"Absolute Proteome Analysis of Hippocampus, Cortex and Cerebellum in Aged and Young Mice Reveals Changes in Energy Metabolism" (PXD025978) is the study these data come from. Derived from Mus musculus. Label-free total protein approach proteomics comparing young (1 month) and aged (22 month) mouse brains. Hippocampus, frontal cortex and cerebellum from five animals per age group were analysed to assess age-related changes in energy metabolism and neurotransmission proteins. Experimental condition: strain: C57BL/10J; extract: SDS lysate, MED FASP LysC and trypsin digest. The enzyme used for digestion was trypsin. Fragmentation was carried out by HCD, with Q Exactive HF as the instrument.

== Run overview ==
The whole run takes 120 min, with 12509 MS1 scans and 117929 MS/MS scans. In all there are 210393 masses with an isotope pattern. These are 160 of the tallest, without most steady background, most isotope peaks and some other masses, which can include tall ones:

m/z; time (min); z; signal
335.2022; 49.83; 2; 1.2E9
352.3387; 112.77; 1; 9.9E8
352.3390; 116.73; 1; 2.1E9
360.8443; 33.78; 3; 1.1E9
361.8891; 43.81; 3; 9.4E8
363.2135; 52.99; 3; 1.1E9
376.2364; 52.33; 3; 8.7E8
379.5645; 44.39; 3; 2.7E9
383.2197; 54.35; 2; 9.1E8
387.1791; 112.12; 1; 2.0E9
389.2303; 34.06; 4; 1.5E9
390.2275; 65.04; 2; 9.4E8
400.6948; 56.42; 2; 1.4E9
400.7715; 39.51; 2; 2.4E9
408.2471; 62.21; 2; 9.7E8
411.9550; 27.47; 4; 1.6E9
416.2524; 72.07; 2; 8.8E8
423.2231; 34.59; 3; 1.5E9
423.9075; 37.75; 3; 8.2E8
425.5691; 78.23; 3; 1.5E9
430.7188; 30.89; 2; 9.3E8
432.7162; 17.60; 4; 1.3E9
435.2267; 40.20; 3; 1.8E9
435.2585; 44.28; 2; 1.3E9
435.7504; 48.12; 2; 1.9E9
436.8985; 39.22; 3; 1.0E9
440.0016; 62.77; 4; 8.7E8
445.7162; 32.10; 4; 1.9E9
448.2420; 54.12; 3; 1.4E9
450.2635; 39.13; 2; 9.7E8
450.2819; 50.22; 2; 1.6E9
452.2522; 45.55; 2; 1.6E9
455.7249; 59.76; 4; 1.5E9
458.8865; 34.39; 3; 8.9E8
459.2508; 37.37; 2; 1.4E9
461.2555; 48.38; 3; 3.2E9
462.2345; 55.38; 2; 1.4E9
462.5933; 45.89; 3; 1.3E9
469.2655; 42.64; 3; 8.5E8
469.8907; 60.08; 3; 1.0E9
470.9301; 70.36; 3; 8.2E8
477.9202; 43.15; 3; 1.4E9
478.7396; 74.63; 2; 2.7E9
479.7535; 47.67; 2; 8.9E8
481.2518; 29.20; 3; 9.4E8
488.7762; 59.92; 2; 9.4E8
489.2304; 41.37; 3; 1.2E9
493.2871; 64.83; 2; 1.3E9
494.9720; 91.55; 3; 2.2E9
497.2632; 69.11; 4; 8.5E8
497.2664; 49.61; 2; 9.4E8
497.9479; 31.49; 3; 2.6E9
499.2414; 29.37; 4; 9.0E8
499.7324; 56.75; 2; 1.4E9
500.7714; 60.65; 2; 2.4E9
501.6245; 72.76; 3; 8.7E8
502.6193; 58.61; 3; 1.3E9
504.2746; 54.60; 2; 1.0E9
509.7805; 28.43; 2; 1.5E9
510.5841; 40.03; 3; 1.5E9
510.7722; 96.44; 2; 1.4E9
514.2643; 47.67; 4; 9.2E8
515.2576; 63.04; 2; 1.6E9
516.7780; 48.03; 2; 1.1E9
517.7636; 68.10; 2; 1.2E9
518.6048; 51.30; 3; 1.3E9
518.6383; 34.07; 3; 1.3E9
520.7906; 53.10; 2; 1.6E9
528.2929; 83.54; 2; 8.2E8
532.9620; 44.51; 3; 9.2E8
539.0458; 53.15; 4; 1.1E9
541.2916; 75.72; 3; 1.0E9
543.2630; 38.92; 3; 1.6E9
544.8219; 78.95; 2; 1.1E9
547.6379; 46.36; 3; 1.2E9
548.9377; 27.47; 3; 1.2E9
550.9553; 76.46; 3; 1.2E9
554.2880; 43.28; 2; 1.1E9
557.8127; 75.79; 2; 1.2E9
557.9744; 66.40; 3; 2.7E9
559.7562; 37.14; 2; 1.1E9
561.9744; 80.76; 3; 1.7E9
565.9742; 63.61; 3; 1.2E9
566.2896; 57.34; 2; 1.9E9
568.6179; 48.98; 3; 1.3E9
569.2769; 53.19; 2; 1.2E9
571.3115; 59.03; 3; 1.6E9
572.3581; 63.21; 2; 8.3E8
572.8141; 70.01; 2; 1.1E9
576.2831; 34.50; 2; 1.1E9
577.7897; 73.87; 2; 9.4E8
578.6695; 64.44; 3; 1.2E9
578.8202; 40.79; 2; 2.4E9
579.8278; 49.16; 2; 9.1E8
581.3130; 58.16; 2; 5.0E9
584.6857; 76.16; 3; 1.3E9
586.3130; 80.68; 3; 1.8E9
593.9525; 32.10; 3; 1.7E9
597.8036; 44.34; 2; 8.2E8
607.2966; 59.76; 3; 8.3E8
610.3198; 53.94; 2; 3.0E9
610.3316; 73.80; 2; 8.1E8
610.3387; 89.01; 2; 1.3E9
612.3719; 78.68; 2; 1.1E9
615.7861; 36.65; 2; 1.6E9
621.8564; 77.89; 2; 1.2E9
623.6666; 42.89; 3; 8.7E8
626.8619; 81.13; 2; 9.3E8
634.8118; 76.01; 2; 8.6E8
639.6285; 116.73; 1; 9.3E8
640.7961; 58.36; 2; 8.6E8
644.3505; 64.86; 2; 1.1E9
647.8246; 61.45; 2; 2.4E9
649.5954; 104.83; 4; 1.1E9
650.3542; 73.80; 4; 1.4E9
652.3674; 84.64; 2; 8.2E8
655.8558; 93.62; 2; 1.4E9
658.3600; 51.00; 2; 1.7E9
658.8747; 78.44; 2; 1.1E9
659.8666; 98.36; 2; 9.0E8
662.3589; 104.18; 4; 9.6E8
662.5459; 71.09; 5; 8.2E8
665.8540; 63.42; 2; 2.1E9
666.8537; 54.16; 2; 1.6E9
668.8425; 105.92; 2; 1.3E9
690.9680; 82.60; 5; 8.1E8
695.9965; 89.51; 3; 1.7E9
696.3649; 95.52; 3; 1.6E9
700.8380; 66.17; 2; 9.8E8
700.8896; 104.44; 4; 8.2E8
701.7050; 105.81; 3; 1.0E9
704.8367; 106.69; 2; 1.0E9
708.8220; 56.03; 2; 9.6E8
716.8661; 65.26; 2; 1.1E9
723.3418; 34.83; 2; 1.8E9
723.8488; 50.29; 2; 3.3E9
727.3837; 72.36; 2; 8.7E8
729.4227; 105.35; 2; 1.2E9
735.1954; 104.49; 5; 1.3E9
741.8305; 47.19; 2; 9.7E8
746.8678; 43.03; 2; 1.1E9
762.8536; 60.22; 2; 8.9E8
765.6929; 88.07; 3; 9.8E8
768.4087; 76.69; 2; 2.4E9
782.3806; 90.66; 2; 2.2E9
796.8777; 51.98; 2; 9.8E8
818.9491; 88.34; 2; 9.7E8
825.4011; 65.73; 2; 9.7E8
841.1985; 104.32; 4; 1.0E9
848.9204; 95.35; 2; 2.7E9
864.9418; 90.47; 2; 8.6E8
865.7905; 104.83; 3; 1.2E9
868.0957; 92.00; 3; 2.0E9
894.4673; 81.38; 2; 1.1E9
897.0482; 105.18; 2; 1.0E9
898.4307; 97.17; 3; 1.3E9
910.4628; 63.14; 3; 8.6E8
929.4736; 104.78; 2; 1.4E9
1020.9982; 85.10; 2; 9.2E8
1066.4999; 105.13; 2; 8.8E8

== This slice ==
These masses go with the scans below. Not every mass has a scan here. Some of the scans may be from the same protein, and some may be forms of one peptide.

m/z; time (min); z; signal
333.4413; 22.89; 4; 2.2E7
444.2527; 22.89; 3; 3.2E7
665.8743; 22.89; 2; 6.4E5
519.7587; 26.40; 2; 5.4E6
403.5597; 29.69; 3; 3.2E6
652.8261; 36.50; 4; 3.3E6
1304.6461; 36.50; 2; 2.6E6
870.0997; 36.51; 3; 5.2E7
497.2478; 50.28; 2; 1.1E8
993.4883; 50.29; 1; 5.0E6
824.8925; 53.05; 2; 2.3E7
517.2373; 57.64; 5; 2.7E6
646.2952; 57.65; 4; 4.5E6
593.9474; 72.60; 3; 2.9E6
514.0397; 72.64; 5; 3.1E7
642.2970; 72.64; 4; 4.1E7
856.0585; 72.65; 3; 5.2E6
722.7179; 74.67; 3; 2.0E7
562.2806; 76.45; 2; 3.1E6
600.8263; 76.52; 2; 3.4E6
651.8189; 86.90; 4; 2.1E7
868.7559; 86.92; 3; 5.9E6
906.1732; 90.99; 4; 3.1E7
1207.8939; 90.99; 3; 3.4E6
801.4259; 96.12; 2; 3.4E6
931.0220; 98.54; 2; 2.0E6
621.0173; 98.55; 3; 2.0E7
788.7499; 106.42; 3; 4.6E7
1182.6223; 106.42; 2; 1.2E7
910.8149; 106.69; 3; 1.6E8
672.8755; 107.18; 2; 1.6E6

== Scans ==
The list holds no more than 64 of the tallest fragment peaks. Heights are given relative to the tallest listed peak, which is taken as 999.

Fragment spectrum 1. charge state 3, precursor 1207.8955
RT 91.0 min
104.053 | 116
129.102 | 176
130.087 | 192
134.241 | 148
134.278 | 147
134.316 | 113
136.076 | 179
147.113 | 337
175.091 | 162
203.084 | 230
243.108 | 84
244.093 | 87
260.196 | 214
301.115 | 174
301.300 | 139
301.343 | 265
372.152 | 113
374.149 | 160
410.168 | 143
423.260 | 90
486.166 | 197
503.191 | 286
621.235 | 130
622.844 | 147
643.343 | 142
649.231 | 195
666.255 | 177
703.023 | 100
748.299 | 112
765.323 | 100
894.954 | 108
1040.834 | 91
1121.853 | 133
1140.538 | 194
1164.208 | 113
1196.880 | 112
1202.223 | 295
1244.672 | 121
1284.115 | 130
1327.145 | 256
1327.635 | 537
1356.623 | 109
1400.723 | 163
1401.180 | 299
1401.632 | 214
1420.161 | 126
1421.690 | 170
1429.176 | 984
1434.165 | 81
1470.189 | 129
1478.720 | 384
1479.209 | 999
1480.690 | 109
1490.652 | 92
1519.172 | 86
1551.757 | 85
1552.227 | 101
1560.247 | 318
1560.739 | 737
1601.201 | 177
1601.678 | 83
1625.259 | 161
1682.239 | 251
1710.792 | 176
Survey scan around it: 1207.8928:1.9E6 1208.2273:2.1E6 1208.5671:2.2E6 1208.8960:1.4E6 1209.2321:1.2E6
Annotated peaks:
  147.113 y(1) +K
  260.196 y(2) +L
  423.260 y(3) +Y
  643.343 y(5) +GY
  1244.672 y(10)
  622.844 y(10)(2+)
  894.954 y(15)(2+)
  1327.145 y(23)(2+)
  1429.176 y(25)(2+) +GF
  1478.720 y(26)(2+) +V
  1560.247 y(27)(2+) +Y
  1140.538 y(30)(3+) +GNE
  1164.208 y(31)(3+) +A
  203.084 b(2) +MA
  374.149 b(4) +GN
  503.191 b(5) +E
  666.255 b(6) +Y
  765.323 b(7) +V
  129.102 y(1)-H2O
  130.087 y(1)-NH3
  1420.161 y(25)-H2O(2+)
  1470.189 y(26)-NH3(2+)
  486.166 b(5)-NH3
  649.231 b(6)-NH3
  748.299 b(7)-NH3
  175.091 a(2)
  1202.223 precursor-NH3(3+)
  243.108 int AGN
  244.093 int NE
  301.115 int GNE
  372.152 int AGNE
  104.053 imm M
  136.076 imm Y
  1327.635 y(23)(2+) 13C
  1479.209 y(26)(2+) 13C
  1560.739 y(27)(2+) 13C
Top candidate: MAGNEYVGFSNATFQSERESGDRNFAIGYYLK, 90%
From: Glutaminase kidney isoform, mitochondrial (Gls, D3Z7P3)

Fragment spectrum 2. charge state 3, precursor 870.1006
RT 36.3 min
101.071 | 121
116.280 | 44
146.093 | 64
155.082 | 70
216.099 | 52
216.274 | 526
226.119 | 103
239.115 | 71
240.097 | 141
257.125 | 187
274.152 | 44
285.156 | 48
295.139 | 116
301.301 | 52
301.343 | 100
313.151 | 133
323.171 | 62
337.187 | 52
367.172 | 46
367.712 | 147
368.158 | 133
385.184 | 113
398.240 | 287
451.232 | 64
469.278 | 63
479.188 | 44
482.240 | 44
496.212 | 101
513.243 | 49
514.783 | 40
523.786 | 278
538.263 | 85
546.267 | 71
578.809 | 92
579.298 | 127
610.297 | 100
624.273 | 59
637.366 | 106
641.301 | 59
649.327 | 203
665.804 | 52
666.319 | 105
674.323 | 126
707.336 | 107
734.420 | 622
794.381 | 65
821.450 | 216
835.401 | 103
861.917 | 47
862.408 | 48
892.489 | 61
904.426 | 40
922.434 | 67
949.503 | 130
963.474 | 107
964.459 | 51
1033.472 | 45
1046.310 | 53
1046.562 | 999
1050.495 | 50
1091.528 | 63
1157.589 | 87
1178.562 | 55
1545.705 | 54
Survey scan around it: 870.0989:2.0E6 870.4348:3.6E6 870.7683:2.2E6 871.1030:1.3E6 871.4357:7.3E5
Annotated peaks:
  398.240 y(4)
  469.278 y(5) +A
  637.366 y(7) +PA
  734.420 y(8) +P
  367.712 y(8)(2+)
  821.450 y(9) +S
  892.489 y(10) +A
  949.503 y(11) +G
  1046.562 y(12) +P
  523.786 y(12)(2+)
  216.099 b(3) +GGT
  313.151 b(4) +P
  538.263 b(6) +PQ
  666.319 b(7) +Q
  794.381 b(8) +Q
  922.434 b(9) +Q
  1050.495 b(10) +Q
  1178.562 b(11) +Q
  514.783 y(12)-H2O(2+)
  1157.589 y(13)-NH3
  578.809 y(13)-H2O(2+)
  579.298 y(13)-NH3(2+)
  963.474 y(19)-NH3(2+)
  1091.528 y(21)-NH3(2+)
  295.139 b(4)-H2O
  904.426 b(9)-H2O
  1033.472 b(10)-NH3
  1545.705 b(14)-NH3
  285.156 a(4)
  155.082 int PG
  226.119 int PQ
  257.125 int QQ
  323.171 int PPQ
  337.187 int PPAA
  385.184 int QQQ
  451.232 int PPQQ
  513.243 int QQQQ
  610.297 int PQQQQ
  101.071 imm Q
Top candidate: GGTPPQQQQQQQQQPGASPPAAPGPK, 99%
From: Glutaminase kidney isoform, mitochondrial (Gls, D3Z7P3)

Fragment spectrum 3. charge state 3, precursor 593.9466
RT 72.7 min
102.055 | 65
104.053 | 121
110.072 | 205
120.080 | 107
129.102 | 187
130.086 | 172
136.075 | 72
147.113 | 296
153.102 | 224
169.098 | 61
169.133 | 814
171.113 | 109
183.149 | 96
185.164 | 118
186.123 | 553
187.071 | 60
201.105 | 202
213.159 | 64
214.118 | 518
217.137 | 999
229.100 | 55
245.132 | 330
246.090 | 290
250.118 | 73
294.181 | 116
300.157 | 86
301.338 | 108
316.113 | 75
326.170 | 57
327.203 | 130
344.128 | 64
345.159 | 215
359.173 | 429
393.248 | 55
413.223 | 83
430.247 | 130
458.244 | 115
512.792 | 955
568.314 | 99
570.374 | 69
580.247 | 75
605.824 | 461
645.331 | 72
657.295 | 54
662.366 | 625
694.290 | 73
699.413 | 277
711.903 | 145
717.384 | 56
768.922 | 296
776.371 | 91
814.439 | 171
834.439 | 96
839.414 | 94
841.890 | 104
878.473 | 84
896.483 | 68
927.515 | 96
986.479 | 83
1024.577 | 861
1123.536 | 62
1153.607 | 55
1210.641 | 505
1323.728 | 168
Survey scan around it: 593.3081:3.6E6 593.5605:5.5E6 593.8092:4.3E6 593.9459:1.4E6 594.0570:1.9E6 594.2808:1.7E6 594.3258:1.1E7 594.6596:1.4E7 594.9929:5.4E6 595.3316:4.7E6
Annotated peaks:
  147.113 y(1) +K
  294.181 y(2) +F
  393.248 y(3) +V
  645.331 y(5) +HD
  839.414 y(7) +GH
  986.479 y(8) +F
  1123.536 y(9) +H
  776.371 y(13)(2+)
  841.890 y(14)(2+) +M
  229.100 b(2) +PM
  344.128 b(3) +D
  657.295 b(6) +EAL
  694.290 b(12)(2+)
  129.102 y(1)-H2O
  130.086 y(1)-NH3
  201.105 a(2)
  102.055 imm E
  104.053 imm M
  110.072 imm H
  120.080 imm F
Top candidate: PMDEALHFGHHDVFK, 99%
From: Glutaminase kidney isoform, mitochondrial (Gls, D3Z7P3)

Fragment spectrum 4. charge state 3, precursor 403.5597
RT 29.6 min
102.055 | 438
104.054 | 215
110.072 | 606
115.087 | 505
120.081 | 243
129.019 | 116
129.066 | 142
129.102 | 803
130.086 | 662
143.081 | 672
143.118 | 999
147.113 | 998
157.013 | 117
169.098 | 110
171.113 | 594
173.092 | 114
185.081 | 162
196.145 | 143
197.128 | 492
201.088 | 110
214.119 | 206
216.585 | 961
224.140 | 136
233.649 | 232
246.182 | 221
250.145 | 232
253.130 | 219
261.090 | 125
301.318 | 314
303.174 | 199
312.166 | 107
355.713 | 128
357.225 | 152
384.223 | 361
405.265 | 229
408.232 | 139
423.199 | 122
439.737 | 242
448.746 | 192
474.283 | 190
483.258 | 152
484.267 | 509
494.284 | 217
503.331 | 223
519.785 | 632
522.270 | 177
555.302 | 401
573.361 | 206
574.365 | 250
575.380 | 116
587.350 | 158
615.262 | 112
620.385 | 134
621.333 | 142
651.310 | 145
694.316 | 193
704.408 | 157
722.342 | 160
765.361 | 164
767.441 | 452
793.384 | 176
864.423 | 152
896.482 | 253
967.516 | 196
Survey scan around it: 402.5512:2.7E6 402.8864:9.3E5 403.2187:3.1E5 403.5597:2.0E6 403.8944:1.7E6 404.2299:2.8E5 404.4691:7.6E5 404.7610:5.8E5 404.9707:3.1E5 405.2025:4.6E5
Annotated peaks:
  147.113 y(1) +K
  246.182 y(2) +V
  573.361 y(5) +VEV
  355.713 y(6)(2+) +H
  767.441 y(7) +G
  384.223 y(7)(2+)
  896.482 y(8) +E
  448.746 y(8)(2+)
  967.516 y(9) +A
  484.267 y(9)(2+)
  519.785 y(10)(2+) +A
  555.302 y(11)(2+) +A
  171.113 b(2) +VA
  864.423 b(9)
  129.102 y(1)-H2O
  130.086 y(1)-NH3
  439.737 y(8)-H2O(2+)
  224.140 b(3)-H2O
  143.118 a(2)
  115.087 int AA-CO
  143.081 int AA
  173.092 int AE-CO
  201.088 int AE
  214.119 int AAA
  423.199 int EGHV
  102.055 imm E
  110.072 imm H
Top candidate: VAAAEGHVEVVK, 99%
From: Glutaminase kidney isoform, mitochondrial (Gls, D3Z7P3)

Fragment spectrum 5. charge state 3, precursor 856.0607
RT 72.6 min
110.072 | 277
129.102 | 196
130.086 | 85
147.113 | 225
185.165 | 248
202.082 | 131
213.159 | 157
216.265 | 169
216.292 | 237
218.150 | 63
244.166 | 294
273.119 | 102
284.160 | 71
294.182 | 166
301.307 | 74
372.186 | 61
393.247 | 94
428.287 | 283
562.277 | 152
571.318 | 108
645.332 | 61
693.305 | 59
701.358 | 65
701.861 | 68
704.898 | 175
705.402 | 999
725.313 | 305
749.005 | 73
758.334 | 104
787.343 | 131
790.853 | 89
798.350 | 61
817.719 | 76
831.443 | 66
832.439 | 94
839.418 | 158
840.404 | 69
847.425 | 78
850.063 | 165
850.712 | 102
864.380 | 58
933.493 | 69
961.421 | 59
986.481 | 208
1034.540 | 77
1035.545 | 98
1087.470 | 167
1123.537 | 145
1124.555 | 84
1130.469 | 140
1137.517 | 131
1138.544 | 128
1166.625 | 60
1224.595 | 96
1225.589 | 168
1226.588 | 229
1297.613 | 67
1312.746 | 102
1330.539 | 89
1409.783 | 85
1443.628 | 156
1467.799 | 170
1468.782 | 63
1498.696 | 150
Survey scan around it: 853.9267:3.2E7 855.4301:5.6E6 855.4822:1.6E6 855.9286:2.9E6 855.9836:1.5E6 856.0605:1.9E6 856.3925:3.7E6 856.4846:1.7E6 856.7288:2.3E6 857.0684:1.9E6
Relative to scan 3, this peptide measures about 786.34 Da heavier. The peaks in common include scan 3's y(1), y(2), y(3), y(5), y(7), y(8) and y(9). Moved by the same mass, divided by the ion's charge: that scan's b(3) to 1130.469 (b(9) here), b(6) to 1443.628 (b(12) here), b(12)(2+) to 1087.470 (b(18)(2+) here).
Annotated peaks:
  147.113 y(1) +K
  294.182 y(2) +F
  393.247 y(3) +V
  645.332 y(5) +HD
  839.418 y(7) +GH
  986.481 y(8) +F
  1123.537 y(9) +H
  562.277 y(9)(2+)
  817.719 y(20)(3+)
  787.343 b(6)
  1130.469 b(9) +PMD
  1330.539 b(11) +EA
  1443.628 b(12) +L
  790.853 b(13)(2+) +H
  864.380 b(14)(2+) +F
  961.421 b(16)(2+) +GH
  1087.470 b(18)(2+) +HD
  129.102 y(1)-H2O
  130.086 y(1)-NH3
  850.063 precursor-H2O(3+)
  110.072 imm H
Top candidate: DRWNNTPMDEALHFGHHDVFK, 99%
From: Glutaminase kidney isoform, mitochondrial (Gls, D3Z7P3)

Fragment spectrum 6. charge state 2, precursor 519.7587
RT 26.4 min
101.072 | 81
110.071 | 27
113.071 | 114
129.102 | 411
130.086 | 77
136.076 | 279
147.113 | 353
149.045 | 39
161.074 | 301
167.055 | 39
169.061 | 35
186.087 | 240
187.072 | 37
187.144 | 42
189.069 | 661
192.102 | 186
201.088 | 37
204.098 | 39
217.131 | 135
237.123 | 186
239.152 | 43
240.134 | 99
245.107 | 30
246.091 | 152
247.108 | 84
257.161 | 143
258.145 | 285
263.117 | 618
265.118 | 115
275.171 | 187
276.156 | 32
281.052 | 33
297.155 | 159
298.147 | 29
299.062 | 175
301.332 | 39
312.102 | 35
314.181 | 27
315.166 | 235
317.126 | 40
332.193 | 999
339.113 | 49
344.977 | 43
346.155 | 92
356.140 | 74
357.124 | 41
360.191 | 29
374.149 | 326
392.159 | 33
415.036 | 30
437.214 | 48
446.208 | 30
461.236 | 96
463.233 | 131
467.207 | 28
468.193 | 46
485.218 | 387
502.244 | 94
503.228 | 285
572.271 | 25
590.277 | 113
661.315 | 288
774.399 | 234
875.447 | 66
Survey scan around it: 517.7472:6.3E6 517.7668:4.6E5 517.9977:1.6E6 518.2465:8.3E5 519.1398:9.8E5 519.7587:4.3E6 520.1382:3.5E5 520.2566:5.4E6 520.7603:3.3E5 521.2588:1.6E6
Annotated peaks:
  147.113 y(1) +K
  276.156 y(2) +E
  461.236 y(4) +GQ
  590.277 y(5) +E
  661.315 y(6) +A
  774.399 y(7) +I
  875.447 y(8) +T
  265.118 b(2) +YT
  129.102 y(1)-H2O
  130.086 y(1)-NH3
  258.145 y(2)-H2O
  572.271 y(5)-H2O
  247.108 b(2)-H2O
  360.191 b(3)-H2O
  237.123 a(2)
  101.072 imm Q
  136.076 imm Y
Top candidate: YTIAEGQEK, 99%
From: Glutaminase kidney isoform, mitochondrial (Gls, D3Z7P3)

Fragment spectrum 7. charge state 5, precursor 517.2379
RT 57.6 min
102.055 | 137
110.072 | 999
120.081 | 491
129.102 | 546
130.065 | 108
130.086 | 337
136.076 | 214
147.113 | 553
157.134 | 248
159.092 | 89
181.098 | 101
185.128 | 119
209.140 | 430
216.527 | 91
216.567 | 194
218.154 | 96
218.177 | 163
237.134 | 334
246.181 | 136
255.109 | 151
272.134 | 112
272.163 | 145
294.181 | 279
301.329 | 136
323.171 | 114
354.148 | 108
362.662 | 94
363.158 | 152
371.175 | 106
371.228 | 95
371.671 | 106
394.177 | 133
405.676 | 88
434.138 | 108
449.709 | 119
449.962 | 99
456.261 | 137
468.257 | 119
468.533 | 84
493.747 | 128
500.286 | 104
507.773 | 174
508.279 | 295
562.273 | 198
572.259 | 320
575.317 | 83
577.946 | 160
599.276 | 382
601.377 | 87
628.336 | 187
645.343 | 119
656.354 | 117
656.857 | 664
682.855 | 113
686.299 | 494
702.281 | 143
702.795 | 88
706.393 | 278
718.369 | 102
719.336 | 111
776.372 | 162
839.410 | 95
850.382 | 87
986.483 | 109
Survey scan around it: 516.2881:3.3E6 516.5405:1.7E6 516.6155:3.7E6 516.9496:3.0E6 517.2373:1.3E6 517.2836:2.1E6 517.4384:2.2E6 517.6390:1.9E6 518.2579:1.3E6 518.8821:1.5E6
Compared with scan 5, this peptide measures about 15.99 Da heavier. Recurring here: that scan's y(1), y(2), y(5), y(7), y(8) and y(9)(2+).
Annotated peaks:
  147.113 y(1) +K
  294.181 y(2) +F
  508.279 y(4) +DV
  645.343 y(5) +H
  323.171 y(5)(2+)
  839.410 y(7) +GH
  986.483 y(8) +F
  493.747 y(8)(2+)
  562.273 y(9)(2+) +H
  776.372 y(13)(2+)
  599.276 y(15)(3+) +PM(ox)
  272.134 b(2) +DR
  572.259 b(4) +WN
  686.299 b(5) +N
  394.177 b(6)(2+) +T
  129.102 y(1)-H2O
  130.086 y(1)-NH3
  255.109 b(2)-NH3
  157.134 int AL-CO
  185.128 int AL
  102.055 imm E
  110.072 imm H
  120.081 imm F
  159.092 imm W
Top candidate: DRWNNTPM(ox)DEALHFGHHDVFK, 99%
From: Glutaminase kidney isoform, mitochondrial (Gls, D3Z7P3)

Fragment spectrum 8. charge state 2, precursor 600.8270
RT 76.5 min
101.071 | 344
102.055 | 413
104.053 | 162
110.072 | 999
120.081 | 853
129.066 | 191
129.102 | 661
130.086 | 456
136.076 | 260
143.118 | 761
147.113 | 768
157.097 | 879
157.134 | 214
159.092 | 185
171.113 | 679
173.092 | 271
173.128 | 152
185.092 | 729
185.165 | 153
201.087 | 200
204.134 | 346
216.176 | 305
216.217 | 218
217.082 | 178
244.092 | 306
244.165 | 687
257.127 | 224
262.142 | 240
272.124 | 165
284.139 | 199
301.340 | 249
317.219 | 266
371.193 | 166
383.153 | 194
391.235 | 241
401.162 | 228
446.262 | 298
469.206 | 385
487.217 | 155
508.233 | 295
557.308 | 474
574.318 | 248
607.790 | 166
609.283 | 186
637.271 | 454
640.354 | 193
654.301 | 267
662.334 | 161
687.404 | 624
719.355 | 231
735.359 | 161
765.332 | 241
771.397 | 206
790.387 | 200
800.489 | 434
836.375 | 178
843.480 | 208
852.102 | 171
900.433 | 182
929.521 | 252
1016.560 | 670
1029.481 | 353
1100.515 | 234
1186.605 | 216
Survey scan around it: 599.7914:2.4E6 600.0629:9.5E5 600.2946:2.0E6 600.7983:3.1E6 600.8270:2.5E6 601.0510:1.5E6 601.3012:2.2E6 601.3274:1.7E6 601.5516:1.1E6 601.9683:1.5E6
Annotated peaks:
  147.113 y(1) +K
  204.134 y(2) +G
  317.219 y(3) +L
  446.262 y(4) +E
  574.318 y(5) +Q
  687.404 y(6) +L
  800.489 y(7) +I
  929.521 y(8) +E
  1016.560 y(9) +S
  557.308 y(10)(2+) +P
  185.092 b(2) +SP
  272.124 b(3) +S
  401.162 b(4) +E
  129.102 y(1)-H2O
  130.086 y(1)-NH3
  383.153 b(4)-H2O
  157.097 a(2)
  371.193 int LQE
  101.071 imm Q
  102.055 imm E
Top candidate: SPSEILQELGK, 99%
From: Glutaminase kidney isoform, mitochondrial (Gls, D3Z7P3)

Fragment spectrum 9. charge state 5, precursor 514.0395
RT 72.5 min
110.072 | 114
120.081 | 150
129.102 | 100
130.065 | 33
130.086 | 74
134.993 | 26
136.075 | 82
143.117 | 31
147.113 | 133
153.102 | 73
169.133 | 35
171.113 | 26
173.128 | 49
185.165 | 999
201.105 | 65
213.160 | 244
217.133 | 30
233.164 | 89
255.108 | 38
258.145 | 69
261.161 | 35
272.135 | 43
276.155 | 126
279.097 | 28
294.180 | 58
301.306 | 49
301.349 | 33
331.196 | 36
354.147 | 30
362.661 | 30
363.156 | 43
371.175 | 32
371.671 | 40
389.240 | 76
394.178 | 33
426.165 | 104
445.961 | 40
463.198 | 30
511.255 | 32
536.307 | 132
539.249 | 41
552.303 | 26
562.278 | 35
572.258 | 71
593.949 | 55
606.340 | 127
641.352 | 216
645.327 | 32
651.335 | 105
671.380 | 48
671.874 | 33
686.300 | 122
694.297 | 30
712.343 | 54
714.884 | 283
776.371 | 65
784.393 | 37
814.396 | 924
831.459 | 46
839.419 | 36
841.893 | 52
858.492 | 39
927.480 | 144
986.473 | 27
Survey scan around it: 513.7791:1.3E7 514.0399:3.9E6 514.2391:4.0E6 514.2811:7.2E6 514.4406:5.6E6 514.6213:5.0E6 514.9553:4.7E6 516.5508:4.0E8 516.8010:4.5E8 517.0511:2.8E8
Same neutral mass as scan 5, at another charge and at about the same time. Recurring here: scan 5's y(1), y(2), y(5), y(7), y(8) and y(9)(2+).
Annotated peaks:
  147.113 y(1) +K
  294.180 y(2) +F
  645.327 y(5) +HDV
  839.419 y(7) +GH
  986.473 y(8) +F
  562.278 y(9)(2+) +H
  776.371 y(13)(2+)
  841.893 y(14)(2+) +M
  593.949 y(15)(3+) +P
  272.135 b(2) +DR
  572.258 b(4) +WN
  686.300 b(5) +N
  394.178 b(6)(2+) +T
  129.102 y(1)-H2O
  130.086 y(1)-NH3
  255.108 b(2)-NH3
  110.072 imm H
  120.081 imm F
Top candidate: DRWNNTPMDEALHFGHHDVFK, 99%
From: Glutaminase kidney isoform, mitochondrial (Gls, D3Z7P3)
Apparently also in the isolation window: VIYDFIEK/2 at m/z 513.78, with b(2) 213.160, y(2) 276.155, y(3) 389.240, y(4) 536.307, y(5) 651.335, y(6) 814.396, y(7) 927.480

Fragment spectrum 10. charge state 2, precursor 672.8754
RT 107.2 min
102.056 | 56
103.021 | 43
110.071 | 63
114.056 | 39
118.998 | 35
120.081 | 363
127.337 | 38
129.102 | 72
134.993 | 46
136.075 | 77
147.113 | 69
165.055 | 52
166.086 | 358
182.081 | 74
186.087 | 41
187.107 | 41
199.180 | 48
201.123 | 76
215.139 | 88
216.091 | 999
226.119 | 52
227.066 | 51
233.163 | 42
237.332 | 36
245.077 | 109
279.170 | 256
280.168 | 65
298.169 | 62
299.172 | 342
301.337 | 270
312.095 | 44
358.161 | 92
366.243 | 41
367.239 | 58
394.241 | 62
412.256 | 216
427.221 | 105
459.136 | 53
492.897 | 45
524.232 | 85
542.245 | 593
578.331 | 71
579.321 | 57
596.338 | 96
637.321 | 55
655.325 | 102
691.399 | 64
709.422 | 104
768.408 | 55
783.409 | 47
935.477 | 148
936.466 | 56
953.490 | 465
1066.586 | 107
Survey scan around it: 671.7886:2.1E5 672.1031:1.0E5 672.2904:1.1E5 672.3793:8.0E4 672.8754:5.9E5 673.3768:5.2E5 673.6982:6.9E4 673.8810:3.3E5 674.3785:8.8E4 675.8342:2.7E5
Annotated peaks:
  166.086 y(1) +F
  279.170 y(2) +L
  186.087 b(2) +QG
  299.172 b(3) +L
  412.256 b(4) +L
  596.338 b(6) +PS
  709.422 b(7) +L
  953.490 b(9) +ED
  1066.586 b(10) +L
  394.241 b(4)-H2O
  578.331 b(6)-H2O
  579.321 b(6)-NH3
  935.477 b(9)-H2O
  936.466 b(9)-NH3
  201.123 int SL
  227.066 int ED-H2O
  245.077 int ED
  358.161 int LED
  427.221 int PSLE
  542.245 int PSLED
  655.325 int PSLEDL
  102.056 imm E
  120.081 imm F
Top candidate: QGLLPSLEDLLF, 99%
From: Glutaminase kidney isoform, mitochondrial (Gls, D3Z7P3)

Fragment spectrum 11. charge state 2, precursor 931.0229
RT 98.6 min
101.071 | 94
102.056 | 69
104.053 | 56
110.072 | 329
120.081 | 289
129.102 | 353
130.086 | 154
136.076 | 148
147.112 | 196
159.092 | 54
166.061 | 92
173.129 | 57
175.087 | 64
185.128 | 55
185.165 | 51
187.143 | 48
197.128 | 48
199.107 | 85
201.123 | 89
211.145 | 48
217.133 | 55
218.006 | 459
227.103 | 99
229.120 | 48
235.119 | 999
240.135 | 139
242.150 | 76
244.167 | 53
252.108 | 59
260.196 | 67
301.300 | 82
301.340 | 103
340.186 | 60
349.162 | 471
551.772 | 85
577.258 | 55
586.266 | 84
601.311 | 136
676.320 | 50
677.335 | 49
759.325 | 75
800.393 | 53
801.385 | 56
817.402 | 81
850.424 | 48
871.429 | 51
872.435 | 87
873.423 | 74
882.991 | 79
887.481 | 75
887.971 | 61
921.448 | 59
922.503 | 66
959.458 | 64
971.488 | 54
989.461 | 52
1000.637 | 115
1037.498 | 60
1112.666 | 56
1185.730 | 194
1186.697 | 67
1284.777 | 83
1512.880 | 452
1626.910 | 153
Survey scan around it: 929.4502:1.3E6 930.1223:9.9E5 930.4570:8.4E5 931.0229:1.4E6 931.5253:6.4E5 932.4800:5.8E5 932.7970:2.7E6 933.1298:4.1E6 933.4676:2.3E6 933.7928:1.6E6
Annotated peaks:
  147.112 y(1) +K
  260.196 y(2) +I
  1000.637 y(10)
  1185.730 y(12) +NA
  1284.777 y(13) +V
  1512.880 y(15) +PM
  1626.910 y(16) +N
  235.119 b(2) +PH
  349.162 b(3) +N
  577.258 b(5) +PM
  676.320 b(6) +V
  989.461 b(10)
  551.772 b(11)(2+) +I
  601.311 b(12)(2+) +V
  129.102 y(1)-H2O
  130.086 y(1)-NH3
  922.503 precursor-NH3(2+)
  173.129 int VT-CO
  185.128 int AI
  201.123 int VT
  242.150 int GAI
  252.108 int HN
  104.053 imm M
  110.072 imm H
Top candidate: PHNPMVNAGAIVVTSLIK, 99%
From: Glutaminase kidney isoform, mitochondrial (Gls, D3Z7P3)

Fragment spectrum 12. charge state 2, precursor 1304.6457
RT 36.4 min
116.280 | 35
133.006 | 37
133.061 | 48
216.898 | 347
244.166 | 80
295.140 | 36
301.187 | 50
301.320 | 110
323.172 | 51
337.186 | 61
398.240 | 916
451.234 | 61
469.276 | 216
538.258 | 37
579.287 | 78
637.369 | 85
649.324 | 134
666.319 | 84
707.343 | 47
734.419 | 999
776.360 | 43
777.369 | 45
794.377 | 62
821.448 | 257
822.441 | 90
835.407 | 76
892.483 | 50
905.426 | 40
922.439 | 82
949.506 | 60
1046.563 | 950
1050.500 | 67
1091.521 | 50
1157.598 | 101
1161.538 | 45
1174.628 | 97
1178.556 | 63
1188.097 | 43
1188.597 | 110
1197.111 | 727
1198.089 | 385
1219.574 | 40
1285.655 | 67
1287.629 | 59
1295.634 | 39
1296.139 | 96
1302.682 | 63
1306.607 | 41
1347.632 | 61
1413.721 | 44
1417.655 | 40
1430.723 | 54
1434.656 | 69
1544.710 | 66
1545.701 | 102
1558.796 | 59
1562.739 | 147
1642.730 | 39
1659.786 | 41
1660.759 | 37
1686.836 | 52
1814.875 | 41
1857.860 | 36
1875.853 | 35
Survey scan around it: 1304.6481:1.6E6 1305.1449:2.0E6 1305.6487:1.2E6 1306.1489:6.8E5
The same neutral mass as scan 2, at another charge and at about the same time. Recurring here: scan 2's y(4), y(5), y(7), y(8), y(9), y(10), y(11) and y(12).
Annotated peaks:
  244.166 y(2) +PK
  301.187 y(3) +G
  398.240 y(4) +P
  469.276 y(5) +A
  637.369 y(7) +PA
  734.419 y(8) +P
  821.448 y(9) +S
  892.483 y(10) +A
  949.506 y(11) +G
  1046.563 y(12) +P
  1174.628 y(13) +Q
  1302.682 y(14) +Q
  1430.723 y(15) +Q
  1558.796 y(16) +Q
  1686.836 y(17) +Q
  1197.111 y(23)(2+)
  538.258 b(6)
  666.319 b(7) +Q
  794.377 b(8) +Q
  922.439 b(9) +Q
  1050.500 b(10) +Q
  1178.556 b(11) +Q
  1306.607 b(12) +Q
  1434.656 b(13) +Q
  1562.739 b(14) +Q
  1659.786 b(15) +P
  1157.598 y(13)-NH3
  1285.655 y(14)-NH3
  1413.721 y(15)-NH3
  835.407 y(17)-NH3(2+)
  1091.521 y(21)-NH3(2+)
  1188.097 y(23)-H2O(2+)
  1188.597 y(23)-NH3(2+)
  295.140 b(4)-H2O
  776.360 b(8)-H2O
  905.426 b(9)-NH3
  1161.538 b(11)-NH3
  1417.655 b(13)-NH3
  1544.710 b(14)-H2O
  1545.701 b(14)-NH3
  1642.730 b(15)-NH3
  1857.860 b(18)-NH3
  1295.634 precursor-H2O(2+)
  1296.139 precursor-NH3(2+)
  323.172 int PPQ
  337.186 int PPAA
  579.287 int PPQQQ
  707.343 int PPQQQQ
Top candidate: GGTPPQQQQQQQQQPGASPPAAPGPK, 99%
From: Glutaminase kidney isoform, mitochondrial (Gls, D3Z7P3)

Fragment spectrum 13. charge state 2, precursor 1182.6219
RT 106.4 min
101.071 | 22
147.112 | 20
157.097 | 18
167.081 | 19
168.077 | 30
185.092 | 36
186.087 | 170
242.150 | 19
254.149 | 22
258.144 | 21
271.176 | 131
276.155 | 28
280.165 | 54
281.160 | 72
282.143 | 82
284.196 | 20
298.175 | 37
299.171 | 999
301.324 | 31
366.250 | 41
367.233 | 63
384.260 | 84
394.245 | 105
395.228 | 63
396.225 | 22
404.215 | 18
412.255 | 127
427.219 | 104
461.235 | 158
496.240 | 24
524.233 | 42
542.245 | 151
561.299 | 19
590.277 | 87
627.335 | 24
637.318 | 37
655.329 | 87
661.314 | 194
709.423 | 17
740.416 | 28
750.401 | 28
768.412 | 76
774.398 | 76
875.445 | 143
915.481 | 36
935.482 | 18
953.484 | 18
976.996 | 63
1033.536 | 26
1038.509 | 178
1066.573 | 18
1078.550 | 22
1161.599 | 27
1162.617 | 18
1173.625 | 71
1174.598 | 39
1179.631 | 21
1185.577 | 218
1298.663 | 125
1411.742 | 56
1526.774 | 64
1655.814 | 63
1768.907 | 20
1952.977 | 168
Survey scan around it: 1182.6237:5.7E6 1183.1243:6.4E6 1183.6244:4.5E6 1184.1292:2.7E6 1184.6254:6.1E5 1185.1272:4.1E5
Relative to scan 10, the neutral mass is about 1019.49 Da heavier. The peaks in common include that scan's b(2), b(3), b(4), b(7), b(9) and b(10). Shifted by that mass: scan 10's y(1) to 1185.577 (y(10) here), y(2) to 1298.663 (y(11) here).
Annotated peaks:
  147.112 y(1) +K
  276.155 y(2) +E
  404.215 y(3) +Q
  461.235 y(4) +G
  590.277 y(5) +E
  661.314 y(6) +A
  774.398 y(7) +I
  875.445 y(8) +T
  1038.509 y(9) +Y
  1185.577 y(10) +F
  1298.663 y(11) +L
  1411.742 y(12) +L
  1526.774 y(13) +D
  1655.814 y(14) +E
  1768.907 y(15) +L
  1952.977 y(17) +PS
  976.996 y(17)(2+)
  1033.536 y(18)(2+) +L
  186.087 b(2) +QG
  299.171 b(3) +L
  412.255 b(4) +L
  709.423 b(7) +PSL
  953.484 b(9) +ED
  1066.573 b(10) +L
  258.144 y(2)-H2O
  168.077 b(2)-H2O
  281.160 b(3)-H2O
  282.143 b(3)-NH3
  394.245 b(4)-H2O
  395.228 b(4)-NH3
  935.482 b(9)-H2O
  101.071 a(1)
  271.176 a(3)
  384.260 a(4)
  157.097 int PS-CO
  167.081 int PS-H2O
  185.092 int PS
  280.165 int LPS-H2O
  284.196 int GLL
  298.175 int LPS
  427.219 int PSLE
  542.245 int PSLED
  655.329 int PSLEDL
Top candidate: QGLLPSLEDLLFYTIAEGQEK, 99%
From: Glutaminase kidney isoform, mitochondrial (Gls, D3Z7P3)

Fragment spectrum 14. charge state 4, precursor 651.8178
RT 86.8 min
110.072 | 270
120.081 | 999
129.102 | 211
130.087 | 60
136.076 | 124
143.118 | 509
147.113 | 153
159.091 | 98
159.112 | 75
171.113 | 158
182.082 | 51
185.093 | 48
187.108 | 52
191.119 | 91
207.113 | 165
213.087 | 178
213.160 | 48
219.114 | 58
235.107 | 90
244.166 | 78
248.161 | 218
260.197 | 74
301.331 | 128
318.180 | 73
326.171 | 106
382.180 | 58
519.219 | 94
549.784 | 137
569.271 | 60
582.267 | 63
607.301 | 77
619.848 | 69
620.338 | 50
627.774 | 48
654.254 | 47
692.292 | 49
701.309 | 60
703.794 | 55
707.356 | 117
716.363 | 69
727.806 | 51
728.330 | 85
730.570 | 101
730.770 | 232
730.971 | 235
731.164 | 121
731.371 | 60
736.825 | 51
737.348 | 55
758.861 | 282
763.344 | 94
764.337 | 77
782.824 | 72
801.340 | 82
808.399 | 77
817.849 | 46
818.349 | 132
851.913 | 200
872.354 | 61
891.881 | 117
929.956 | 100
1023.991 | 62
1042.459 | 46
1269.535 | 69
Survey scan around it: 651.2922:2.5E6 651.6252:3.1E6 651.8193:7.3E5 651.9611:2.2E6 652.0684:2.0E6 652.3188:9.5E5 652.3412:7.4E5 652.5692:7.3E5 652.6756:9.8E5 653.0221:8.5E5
Annotated peaks:
  147.113 y(1) +K
  248.161 y(2) +T
  549.784 y(10)(2+)
  607.301 y(11)(2+) +D
  707.356 y(13)(2+) +TV
  758.861 y(14)(2+) +C
  808.399 y(15)(2+) +V
  851.913 y(16)(2+) +S
  929.956 y(18)(2+) +GV
  235.107 b(2) +FS
  129.102 y(1)-H2O
  130.087 y(1)-NH3
  207.113 a(2)
  143.118 int IG-CO
  159.112 int VS-CO
  171.113 int IG
  185.093 int SP
  187.108 int VS
  213.087 int PD
  326.171 int PDL
  569.271 int PDLWG
  110.072 imm H
  120.081 imm F
  159.091 imm W
Top candidate: FSPDLWGVSVCTVDGQRHSIGDTK, 90%
From: Glutaminase kidney isoform, mitochondrial (Gls, D3Z7P3)

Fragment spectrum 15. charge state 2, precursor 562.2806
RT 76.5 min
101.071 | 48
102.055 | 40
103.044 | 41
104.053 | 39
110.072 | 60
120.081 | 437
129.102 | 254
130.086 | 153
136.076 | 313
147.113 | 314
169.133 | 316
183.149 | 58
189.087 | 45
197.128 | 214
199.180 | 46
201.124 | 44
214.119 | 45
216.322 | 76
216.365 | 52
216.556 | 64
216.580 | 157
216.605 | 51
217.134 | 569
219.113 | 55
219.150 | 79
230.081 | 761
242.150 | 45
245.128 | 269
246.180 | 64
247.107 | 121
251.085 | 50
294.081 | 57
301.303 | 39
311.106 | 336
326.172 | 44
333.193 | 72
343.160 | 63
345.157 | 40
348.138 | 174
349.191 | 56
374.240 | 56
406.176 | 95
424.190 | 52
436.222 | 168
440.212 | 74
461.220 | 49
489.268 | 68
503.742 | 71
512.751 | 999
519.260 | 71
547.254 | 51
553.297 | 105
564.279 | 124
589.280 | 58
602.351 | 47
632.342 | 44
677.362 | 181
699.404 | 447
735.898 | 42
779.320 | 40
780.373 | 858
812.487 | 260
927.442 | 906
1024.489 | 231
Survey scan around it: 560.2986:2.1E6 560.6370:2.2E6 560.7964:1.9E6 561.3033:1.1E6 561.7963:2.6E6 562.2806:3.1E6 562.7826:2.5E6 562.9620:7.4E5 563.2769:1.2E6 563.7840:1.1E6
Annotated peaks:
  147.113 y(1) +K
  246.180 y(2) +V
  349.191 y(3) +C
  436.222 y(4) +S
  564.279 y(5) +Q
  677.362 y(6) +L
  780.373 y(7) +C
  927.442 y(8) +F
  1024.489 y(9) +P
  512.751 y(9)(2+)
  197.128 b(2) +VP
  129.102 y(1)-H2O
  130.086 y(1)-NH3
  547.254 y(5)-NH3
  503.742 y(9)-H2O(2+)
  169.133 a(2)
  217.134 int PF-CO
  242.150 int LQ
  245.128 int PF
  251.085 int FC
  345.157 int CLQ
  348.138 int PFC
  461.220 int PFCL
  589.280 int PFCLQ
  101.071 imm Q
  120.081 imm F
Top candidate: VPFCLQSCVK, 90%
From: Glutaminase kidney isoform, mitochondrial (Gls, D3Z7P3)

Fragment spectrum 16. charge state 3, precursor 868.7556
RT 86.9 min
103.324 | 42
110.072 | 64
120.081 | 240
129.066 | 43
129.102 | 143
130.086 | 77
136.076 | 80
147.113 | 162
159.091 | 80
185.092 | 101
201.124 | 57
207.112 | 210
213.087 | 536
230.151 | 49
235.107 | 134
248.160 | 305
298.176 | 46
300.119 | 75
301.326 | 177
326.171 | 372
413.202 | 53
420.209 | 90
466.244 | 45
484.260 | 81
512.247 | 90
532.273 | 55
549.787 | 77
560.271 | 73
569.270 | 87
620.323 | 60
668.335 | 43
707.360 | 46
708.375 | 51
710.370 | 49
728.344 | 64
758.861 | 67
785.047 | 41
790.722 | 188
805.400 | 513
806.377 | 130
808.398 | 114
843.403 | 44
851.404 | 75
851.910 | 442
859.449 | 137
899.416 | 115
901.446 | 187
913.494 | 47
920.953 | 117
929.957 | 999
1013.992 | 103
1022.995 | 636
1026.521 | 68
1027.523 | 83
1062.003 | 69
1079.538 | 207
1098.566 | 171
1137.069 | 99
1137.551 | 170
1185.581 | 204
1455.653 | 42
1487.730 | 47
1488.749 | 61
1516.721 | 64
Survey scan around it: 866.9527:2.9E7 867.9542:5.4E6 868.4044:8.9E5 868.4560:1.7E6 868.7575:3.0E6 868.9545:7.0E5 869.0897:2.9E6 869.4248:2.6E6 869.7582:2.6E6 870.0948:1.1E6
The same neutral mass as scan 14, in a different charge state and at about the same time. Shared peaks include scan 14's y(1), y(2), y(10)(2+), y(13)(2+), y(14)(2+), y(15)(2+), y(16)(2+) and y(18)(2+).
Annotated peaks:
  147.113 y(1) +K
  248.160 y(2) +T
  420.209 y(4) +GD
  620.323 y(6) +SI
  913.494 y(8) +RH
  1098.566 y(10) +GQ
  549.787 y(10)(2+)
  707.360 y(13)(2+) +TVD
  1516.721 y(14) +C
  758.861 y(14)(2+)
  808.398 y(15)(2+) +V
  851.910 y(16)(2+) +S
  901.446 y(17)(2+) +V
  929.957 y(18)(2+) +G
  1022.995 y(19)(2+) +W
  1079.538 y(20)(2+) +L
  1185.581 y(22)(2+) +PD
  790.722 y(22)(3+)
  235.107 b(2) +FS
  560.271 b(5) +PDL
  129.102 y(1)-H2O
  130.086 y(1)-NH3
  230.151 y(2)-H2O
  843.403 y(16)-NH3(2+)
  920.953 y(18)-H2O(2+)
  1013.992 y(19)-H2O(2+)
  728.344 b(6)-H2O
  207.112 a(2)
  532.273 a(5)
  185.092 int SP
  201.124 int TV
  213.087 int PD
  300.119 int SPD
  326.171 int PDL
  413.202 int SPDL
  512.247 int PDLW
  569.270 int PDLWG
  110.072 imm H
  120.081 imm F
  159.091 imm W
Top candidate: FSPDLWGVSVCTVDGQRHSIGDTK, 99%
From: Glutaminase kidney isoform, mitochondrial (Gls, D3Z7P3)

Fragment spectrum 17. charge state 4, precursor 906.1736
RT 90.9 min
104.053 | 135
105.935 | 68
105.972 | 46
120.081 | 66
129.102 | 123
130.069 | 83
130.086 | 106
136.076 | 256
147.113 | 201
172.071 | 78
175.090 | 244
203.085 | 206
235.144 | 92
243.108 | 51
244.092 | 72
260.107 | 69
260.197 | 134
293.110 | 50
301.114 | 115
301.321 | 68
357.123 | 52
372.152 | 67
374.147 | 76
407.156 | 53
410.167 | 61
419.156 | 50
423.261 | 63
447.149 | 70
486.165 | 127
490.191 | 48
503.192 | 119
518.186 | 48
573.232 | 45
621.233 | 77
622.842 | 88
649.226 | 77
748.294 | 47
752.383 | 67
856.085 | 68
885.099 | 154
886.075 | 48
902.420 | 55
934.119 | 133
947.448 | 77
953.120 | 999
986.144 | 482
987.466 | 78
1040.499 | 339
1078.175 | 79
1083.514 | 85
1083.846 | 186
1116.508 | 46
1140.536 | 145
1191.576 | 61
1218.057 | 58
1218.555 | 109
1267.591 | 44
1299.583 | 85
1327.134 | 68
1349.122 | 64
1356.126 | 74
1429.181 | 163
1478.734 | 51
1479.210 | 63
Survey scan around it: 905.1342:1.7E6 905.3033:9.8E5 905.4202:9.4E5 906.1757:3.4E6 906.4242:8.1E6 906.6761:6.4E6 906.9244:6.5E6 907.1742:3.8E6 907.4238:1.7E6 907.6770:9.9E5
The same neutral mass as scan 1, at another charge and at about the same time. The peaks in common include that scan's b(4), b(5), y(1), y(2), y(3), y(10)(2+), y(23)(2+) and y(25)(2+).
Annotated peaks:
  147.113 y(1) +K
  260.197 y(2) +L
  423.261 y(3) +Y
  622.842 y(10)(2+)
  752.383 y(13)(2+) +SGD
  856.085 y(22)(3+)
  1327.134 y(23)(2+) +S
  885.099 y(23)(3+)
  934.119 y(24)(3+) +F
  1429.181 y(25)(2+) +G
  953.120 y(25)(3+)
  986.144 y(26)(3+) +V
  1040.499 y(27)(3+) +Y
  1083.514 y(28)(3+) +E
  203.085 b(2) +MA
  260.107 b(3) +G
  374.147 b(4) +N
  503.192 b(5) +E
  129.102 y(1)-H2O
  130.086 y(1)-NH3
  357.123 b(4)-NH3
  486.165 b(5)-NH3
  649.226 b(6)-NH3
  748.294 b(7)-NH3
  175.090 a(2)
  172.071 int GN
  243.108 int AGN
  244.092 int NE
  293.110 int EY
  301.114 int GNE
  372.152 int AGNE
  407.156 int NEY
  104.053 imm M
  120.081 imm F
  136.076 imm Y
  1083.846 y(28)(3+) 13C
Top candidate: MAGNEYVGFSNATFQSERESGDRNFAIGYYLK, 90%
From: Glutaminase kidney isoform, mitochondrial (Gls, D3Z7P3)

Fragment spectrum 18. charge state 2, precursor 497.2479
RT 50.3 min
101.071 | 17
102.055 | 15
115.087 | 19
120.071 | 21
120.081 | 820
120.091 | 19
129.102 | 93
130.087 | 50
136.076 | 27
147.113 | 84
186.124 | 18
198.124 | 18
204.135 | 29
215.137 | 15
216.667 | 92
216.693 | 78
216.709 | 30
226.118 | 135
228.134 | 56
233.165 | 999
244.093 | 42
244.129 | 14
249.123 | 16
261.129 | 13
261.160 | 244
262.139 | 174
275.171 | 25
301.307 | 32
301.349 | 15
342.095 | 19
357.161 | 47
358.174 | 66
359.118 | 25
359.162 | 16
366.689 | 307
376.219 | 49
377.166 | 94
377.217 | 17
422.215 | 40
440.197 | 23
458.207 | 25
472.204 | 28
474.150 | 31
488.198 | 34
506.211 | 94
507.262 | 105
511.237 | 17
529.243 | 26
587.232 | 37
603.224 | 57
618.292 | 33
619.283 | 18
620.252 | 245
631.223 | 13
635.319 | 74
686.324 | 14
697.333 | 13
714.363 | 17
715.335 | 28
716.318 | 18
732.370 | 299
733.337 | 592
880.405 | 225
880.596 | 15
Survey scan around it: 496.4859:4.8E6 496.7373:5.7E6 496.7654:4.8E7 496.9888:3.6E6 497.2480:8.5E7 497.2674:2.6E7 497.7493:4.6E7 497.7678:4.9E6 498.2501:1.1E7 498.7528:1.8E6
Annotated peaks:
  147.113 y(1) +K
  262.139 y(2) +D
  377.166 y(3) +D
  506.211 y(4) +E
  620.252 y(5) +N
  733.337 y(6) +L
  880.405 y(7) +F
  261.160 b(2) +LF
  129.102 y(1)-H2O
  130.087 y(1)-NH3
  244.129 y(2)-H2O
  488.198 y(4)-H2O
  603.224 y(5)-NH3
  715.335 b(6)-NH3
  233.165 a(2)
  228.134 int LN
  244.093 int NE
  359.118 int NED
  472.204 int LNED
  474.150 int NEDD
  102.055 imm E
  120.081 imm F
Top candidate: LFLNEDDK, 99%
From: Glutaminase kidney isoform, mitochondrial (Gls, D3Z7P3)

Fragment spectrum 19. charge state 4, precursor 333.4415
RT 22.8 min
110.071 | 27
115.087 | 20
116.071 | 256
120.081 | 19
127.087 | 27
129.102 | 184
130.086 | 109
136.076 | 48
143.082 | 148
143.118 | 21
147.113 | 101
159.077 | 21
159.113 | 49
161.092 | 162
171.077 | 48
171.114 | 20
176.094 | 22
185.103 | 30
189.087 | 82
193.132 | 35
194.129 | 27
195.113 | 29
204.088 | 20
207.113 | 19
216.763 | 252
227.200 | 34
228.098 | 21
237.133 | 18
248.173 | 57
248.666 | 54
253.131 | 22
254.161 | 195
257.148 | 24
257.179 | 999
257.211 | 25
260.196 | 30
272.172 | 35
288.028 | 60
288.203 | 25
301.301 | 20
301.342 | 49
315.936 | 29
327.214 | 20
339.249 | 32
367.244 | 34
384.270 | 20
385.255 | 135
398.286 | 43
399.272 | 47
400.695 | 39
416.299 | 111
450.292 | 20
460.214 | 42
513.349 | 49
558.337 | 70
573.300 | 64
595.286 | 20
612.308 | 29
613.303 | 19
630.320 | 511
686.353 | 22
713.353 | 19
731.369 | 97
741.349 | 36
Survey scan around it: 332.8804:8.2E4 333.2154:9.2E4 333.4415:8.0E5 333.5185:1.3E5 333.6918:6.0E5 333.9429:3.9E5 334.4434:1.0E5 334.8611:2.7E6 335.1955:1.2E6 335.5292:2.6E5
Annotated peaks:
  147.113 y(1) +K
  260.196 y(2) +L
  416.299 y(3) +R
  513.349 y(4) +P
  257.179 y(4)(2+)
  189.087 b(2) +ST
  129.102 y(1)-H2O
  130.086 y(1)-NH3
  398.286 y(3)-H2O
  399.272 y(3)-NH3
  248.666 y(4)-NH3(2+)
  171.077 b(2)-H2O
  228.098 b(3)-H2O
  686.353 b(7)-NH3
  400.695 b(8)-H2O(2+)
  161.092 a(2)
  327.214 int GLR
  367.244 int PRL
  460.214 int RTSD
Top candidate: STGLRTSDPRLK, 90%
From: Glutaminase kidney isoform, mitochondrial (Gls, D3Z7P3)

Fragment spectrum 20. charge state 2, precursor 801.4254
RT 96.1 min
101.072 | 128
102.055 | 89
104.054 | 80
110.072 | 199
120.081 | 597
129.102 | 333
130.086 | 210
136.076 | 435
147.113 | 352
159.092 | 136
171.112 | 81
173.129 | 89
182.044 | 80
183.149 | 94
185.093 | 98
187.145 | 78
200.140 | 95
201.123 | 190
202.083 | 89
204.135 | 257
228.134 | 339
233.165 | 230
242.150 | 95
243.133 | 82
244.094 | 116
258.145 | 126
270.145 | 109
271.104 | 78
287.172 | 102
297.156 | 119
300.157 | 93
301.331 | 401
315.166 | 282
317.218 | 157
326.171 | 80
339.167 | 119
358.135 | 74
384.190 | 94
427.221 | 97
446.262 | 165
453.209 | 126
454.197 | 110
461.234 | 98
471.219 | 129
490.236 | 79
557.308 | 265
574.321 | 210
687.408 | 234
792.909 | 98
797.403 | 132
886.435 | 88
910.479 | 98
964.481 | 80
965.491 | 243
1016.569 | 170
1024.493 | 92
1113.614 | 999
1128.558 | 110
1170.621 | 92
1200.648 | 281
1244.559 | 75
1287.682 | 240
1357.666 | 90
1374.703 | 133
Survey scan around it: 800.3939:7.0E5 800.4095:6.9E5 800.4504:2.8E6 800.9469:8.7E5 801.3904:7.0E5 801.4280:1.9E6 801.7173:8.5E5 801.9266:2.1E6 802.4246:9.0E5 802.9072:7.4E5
Compared with scan 8, the neutral mass is about 401.20 Da heavier. Shared peaks include that scan's y(1), y(2), y(3), y(4), y(5), y(6), y(9) and y(10)(2+).
Annotated peaks:
  147.113 y(1) +K
  204.135 y(2) +G
  317.218 y(3) +L
  446.262 y(4) +E
  574.321 y(5) +Q
  687.408 y(6) +L
  1016.569 y(9) +SEI
  1113.614 y(10) +P
  557.308 y(10)(2+)
  1200.648 y(11) +S
  1287.682 y(12) +S
  1374.703 y(13) +S
  228.134 b(3) +GGL
  315.166 b(4) +S
  129.102 y(1)-H2O
  130.086 y(1)-NH3
  297.156 b(4)-H2O
  384.190 b(5)-H2O
  471.219 b(6)-H2O
  200.140 a(3)
  287.172 a(4)
  792.909 precursor-NH3(2+)
  171.112 int GL
  173.129 int LS-CO
  185.093 int SP
  201.123 int LS
  242.150 int LQ
  243.133 int EI
  258.145 int GLS
  300.157 int ELG
  427.221 int PSEI
  101.072 imm Q
  102.055 imm E
Top candidate: GGLSSSPSEILQELGK, 99%
From: Glutaminase kidney isoform, mitochondrial (Gls, D3Z7P3)

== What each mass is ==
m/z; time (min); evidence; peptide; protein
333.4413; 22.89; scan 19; STGLRTSDPRLK; Gls
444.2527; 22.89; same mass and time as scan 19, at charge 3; STGLRTSDPRLK; Gls
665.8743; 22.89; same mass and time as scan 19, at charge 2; STGLRTSDPRLK; Gls
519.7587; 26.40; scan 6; YTIAEGQEK; Gls
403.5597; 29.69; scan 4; VAAAEGHVEVVK; Gls
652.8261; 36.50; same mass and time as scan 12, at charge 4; GGTPPQQQQQQQQQPGASPPAAPGPK; Gls
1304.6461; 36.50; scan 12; GGTPPQQQQQQQQQPGASPPAAPGPK; Gls
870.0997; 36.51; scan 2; GGTPPQQQQQQQQQPGASPPAAPGPK; Gls
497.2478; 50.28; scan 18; LFLNEDDK; Gls
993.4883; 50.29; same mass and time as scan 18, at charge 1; LFLNEDDK; Gls
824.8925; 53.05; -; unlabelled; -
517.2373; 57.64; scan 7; DRWNNTPM(ox)DEALHFGHHDVFK; Gls
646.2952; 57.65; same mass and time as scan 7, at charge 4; DRWNNTPM(ox)DEALHFGHHDVFK; Gls
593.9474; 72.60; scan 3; PMDEALHFGHHDVFK; Gls
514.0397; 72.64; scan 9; DRWNNTPMDEALHFGHHDVFK; Gls
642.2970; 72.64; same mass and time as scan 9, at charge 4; DRWNNTPMDEALHFGHHDVFK; Gls
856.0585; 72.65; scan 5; DRWNNTPMDEALHFGHHDVFK; Gls
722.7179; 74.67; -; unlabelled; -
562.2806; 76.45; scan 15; VPFCLQSCVK; Gls
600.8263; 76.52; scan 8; SPSEILQELGK; Gls
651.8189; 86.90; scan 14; FSPDLWGVSVCTVDGQRHSIGDTK; Gls
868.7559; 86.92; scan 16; FSPDLWGVSVCTVDGQRHSIGDTK; Gls
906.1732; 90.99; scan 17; MAGNEYVGFSNATFQSERESGDRNFAIGYYLK; Gls
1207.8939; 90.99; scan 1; MAGNEYVGFSNATFQSERESGDRNFAIGYYLK; Gls
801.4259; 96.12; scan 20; GGLSSSPSEILQELGK; Gls
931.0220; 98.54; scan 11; PHNPMVNAGAIVVTSLIK; Gls
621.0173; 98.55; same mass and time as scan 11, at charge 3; PHNPMVNAGAIVVTSLIK; Gls
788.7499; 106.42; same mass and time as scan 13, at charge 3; QGLLPSLEDLLFYTIAEGQEK; Gls
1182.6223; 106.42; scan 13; QGLLPSLEDLLFYTIAEGQEK; Gls
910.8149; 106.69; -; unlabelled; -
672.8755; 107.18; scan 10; QGLLPSLEDLLF; Gls

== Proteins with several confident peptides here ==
- Scans 1, 2, 3, 4, 5, 6, 7, 8, 9, 10, 11, 12, 13, 14, 15, 16, 17, 18, 19 and 20: 15 peptides of Glutaminase kidney isoform, mitochondrial (Gls, D3Z7P3). These scans cover residues 70-111, 138-158, 170-181, 261-294, 326-351, 370-401, 597-608 and 622-642 of its 674 residues.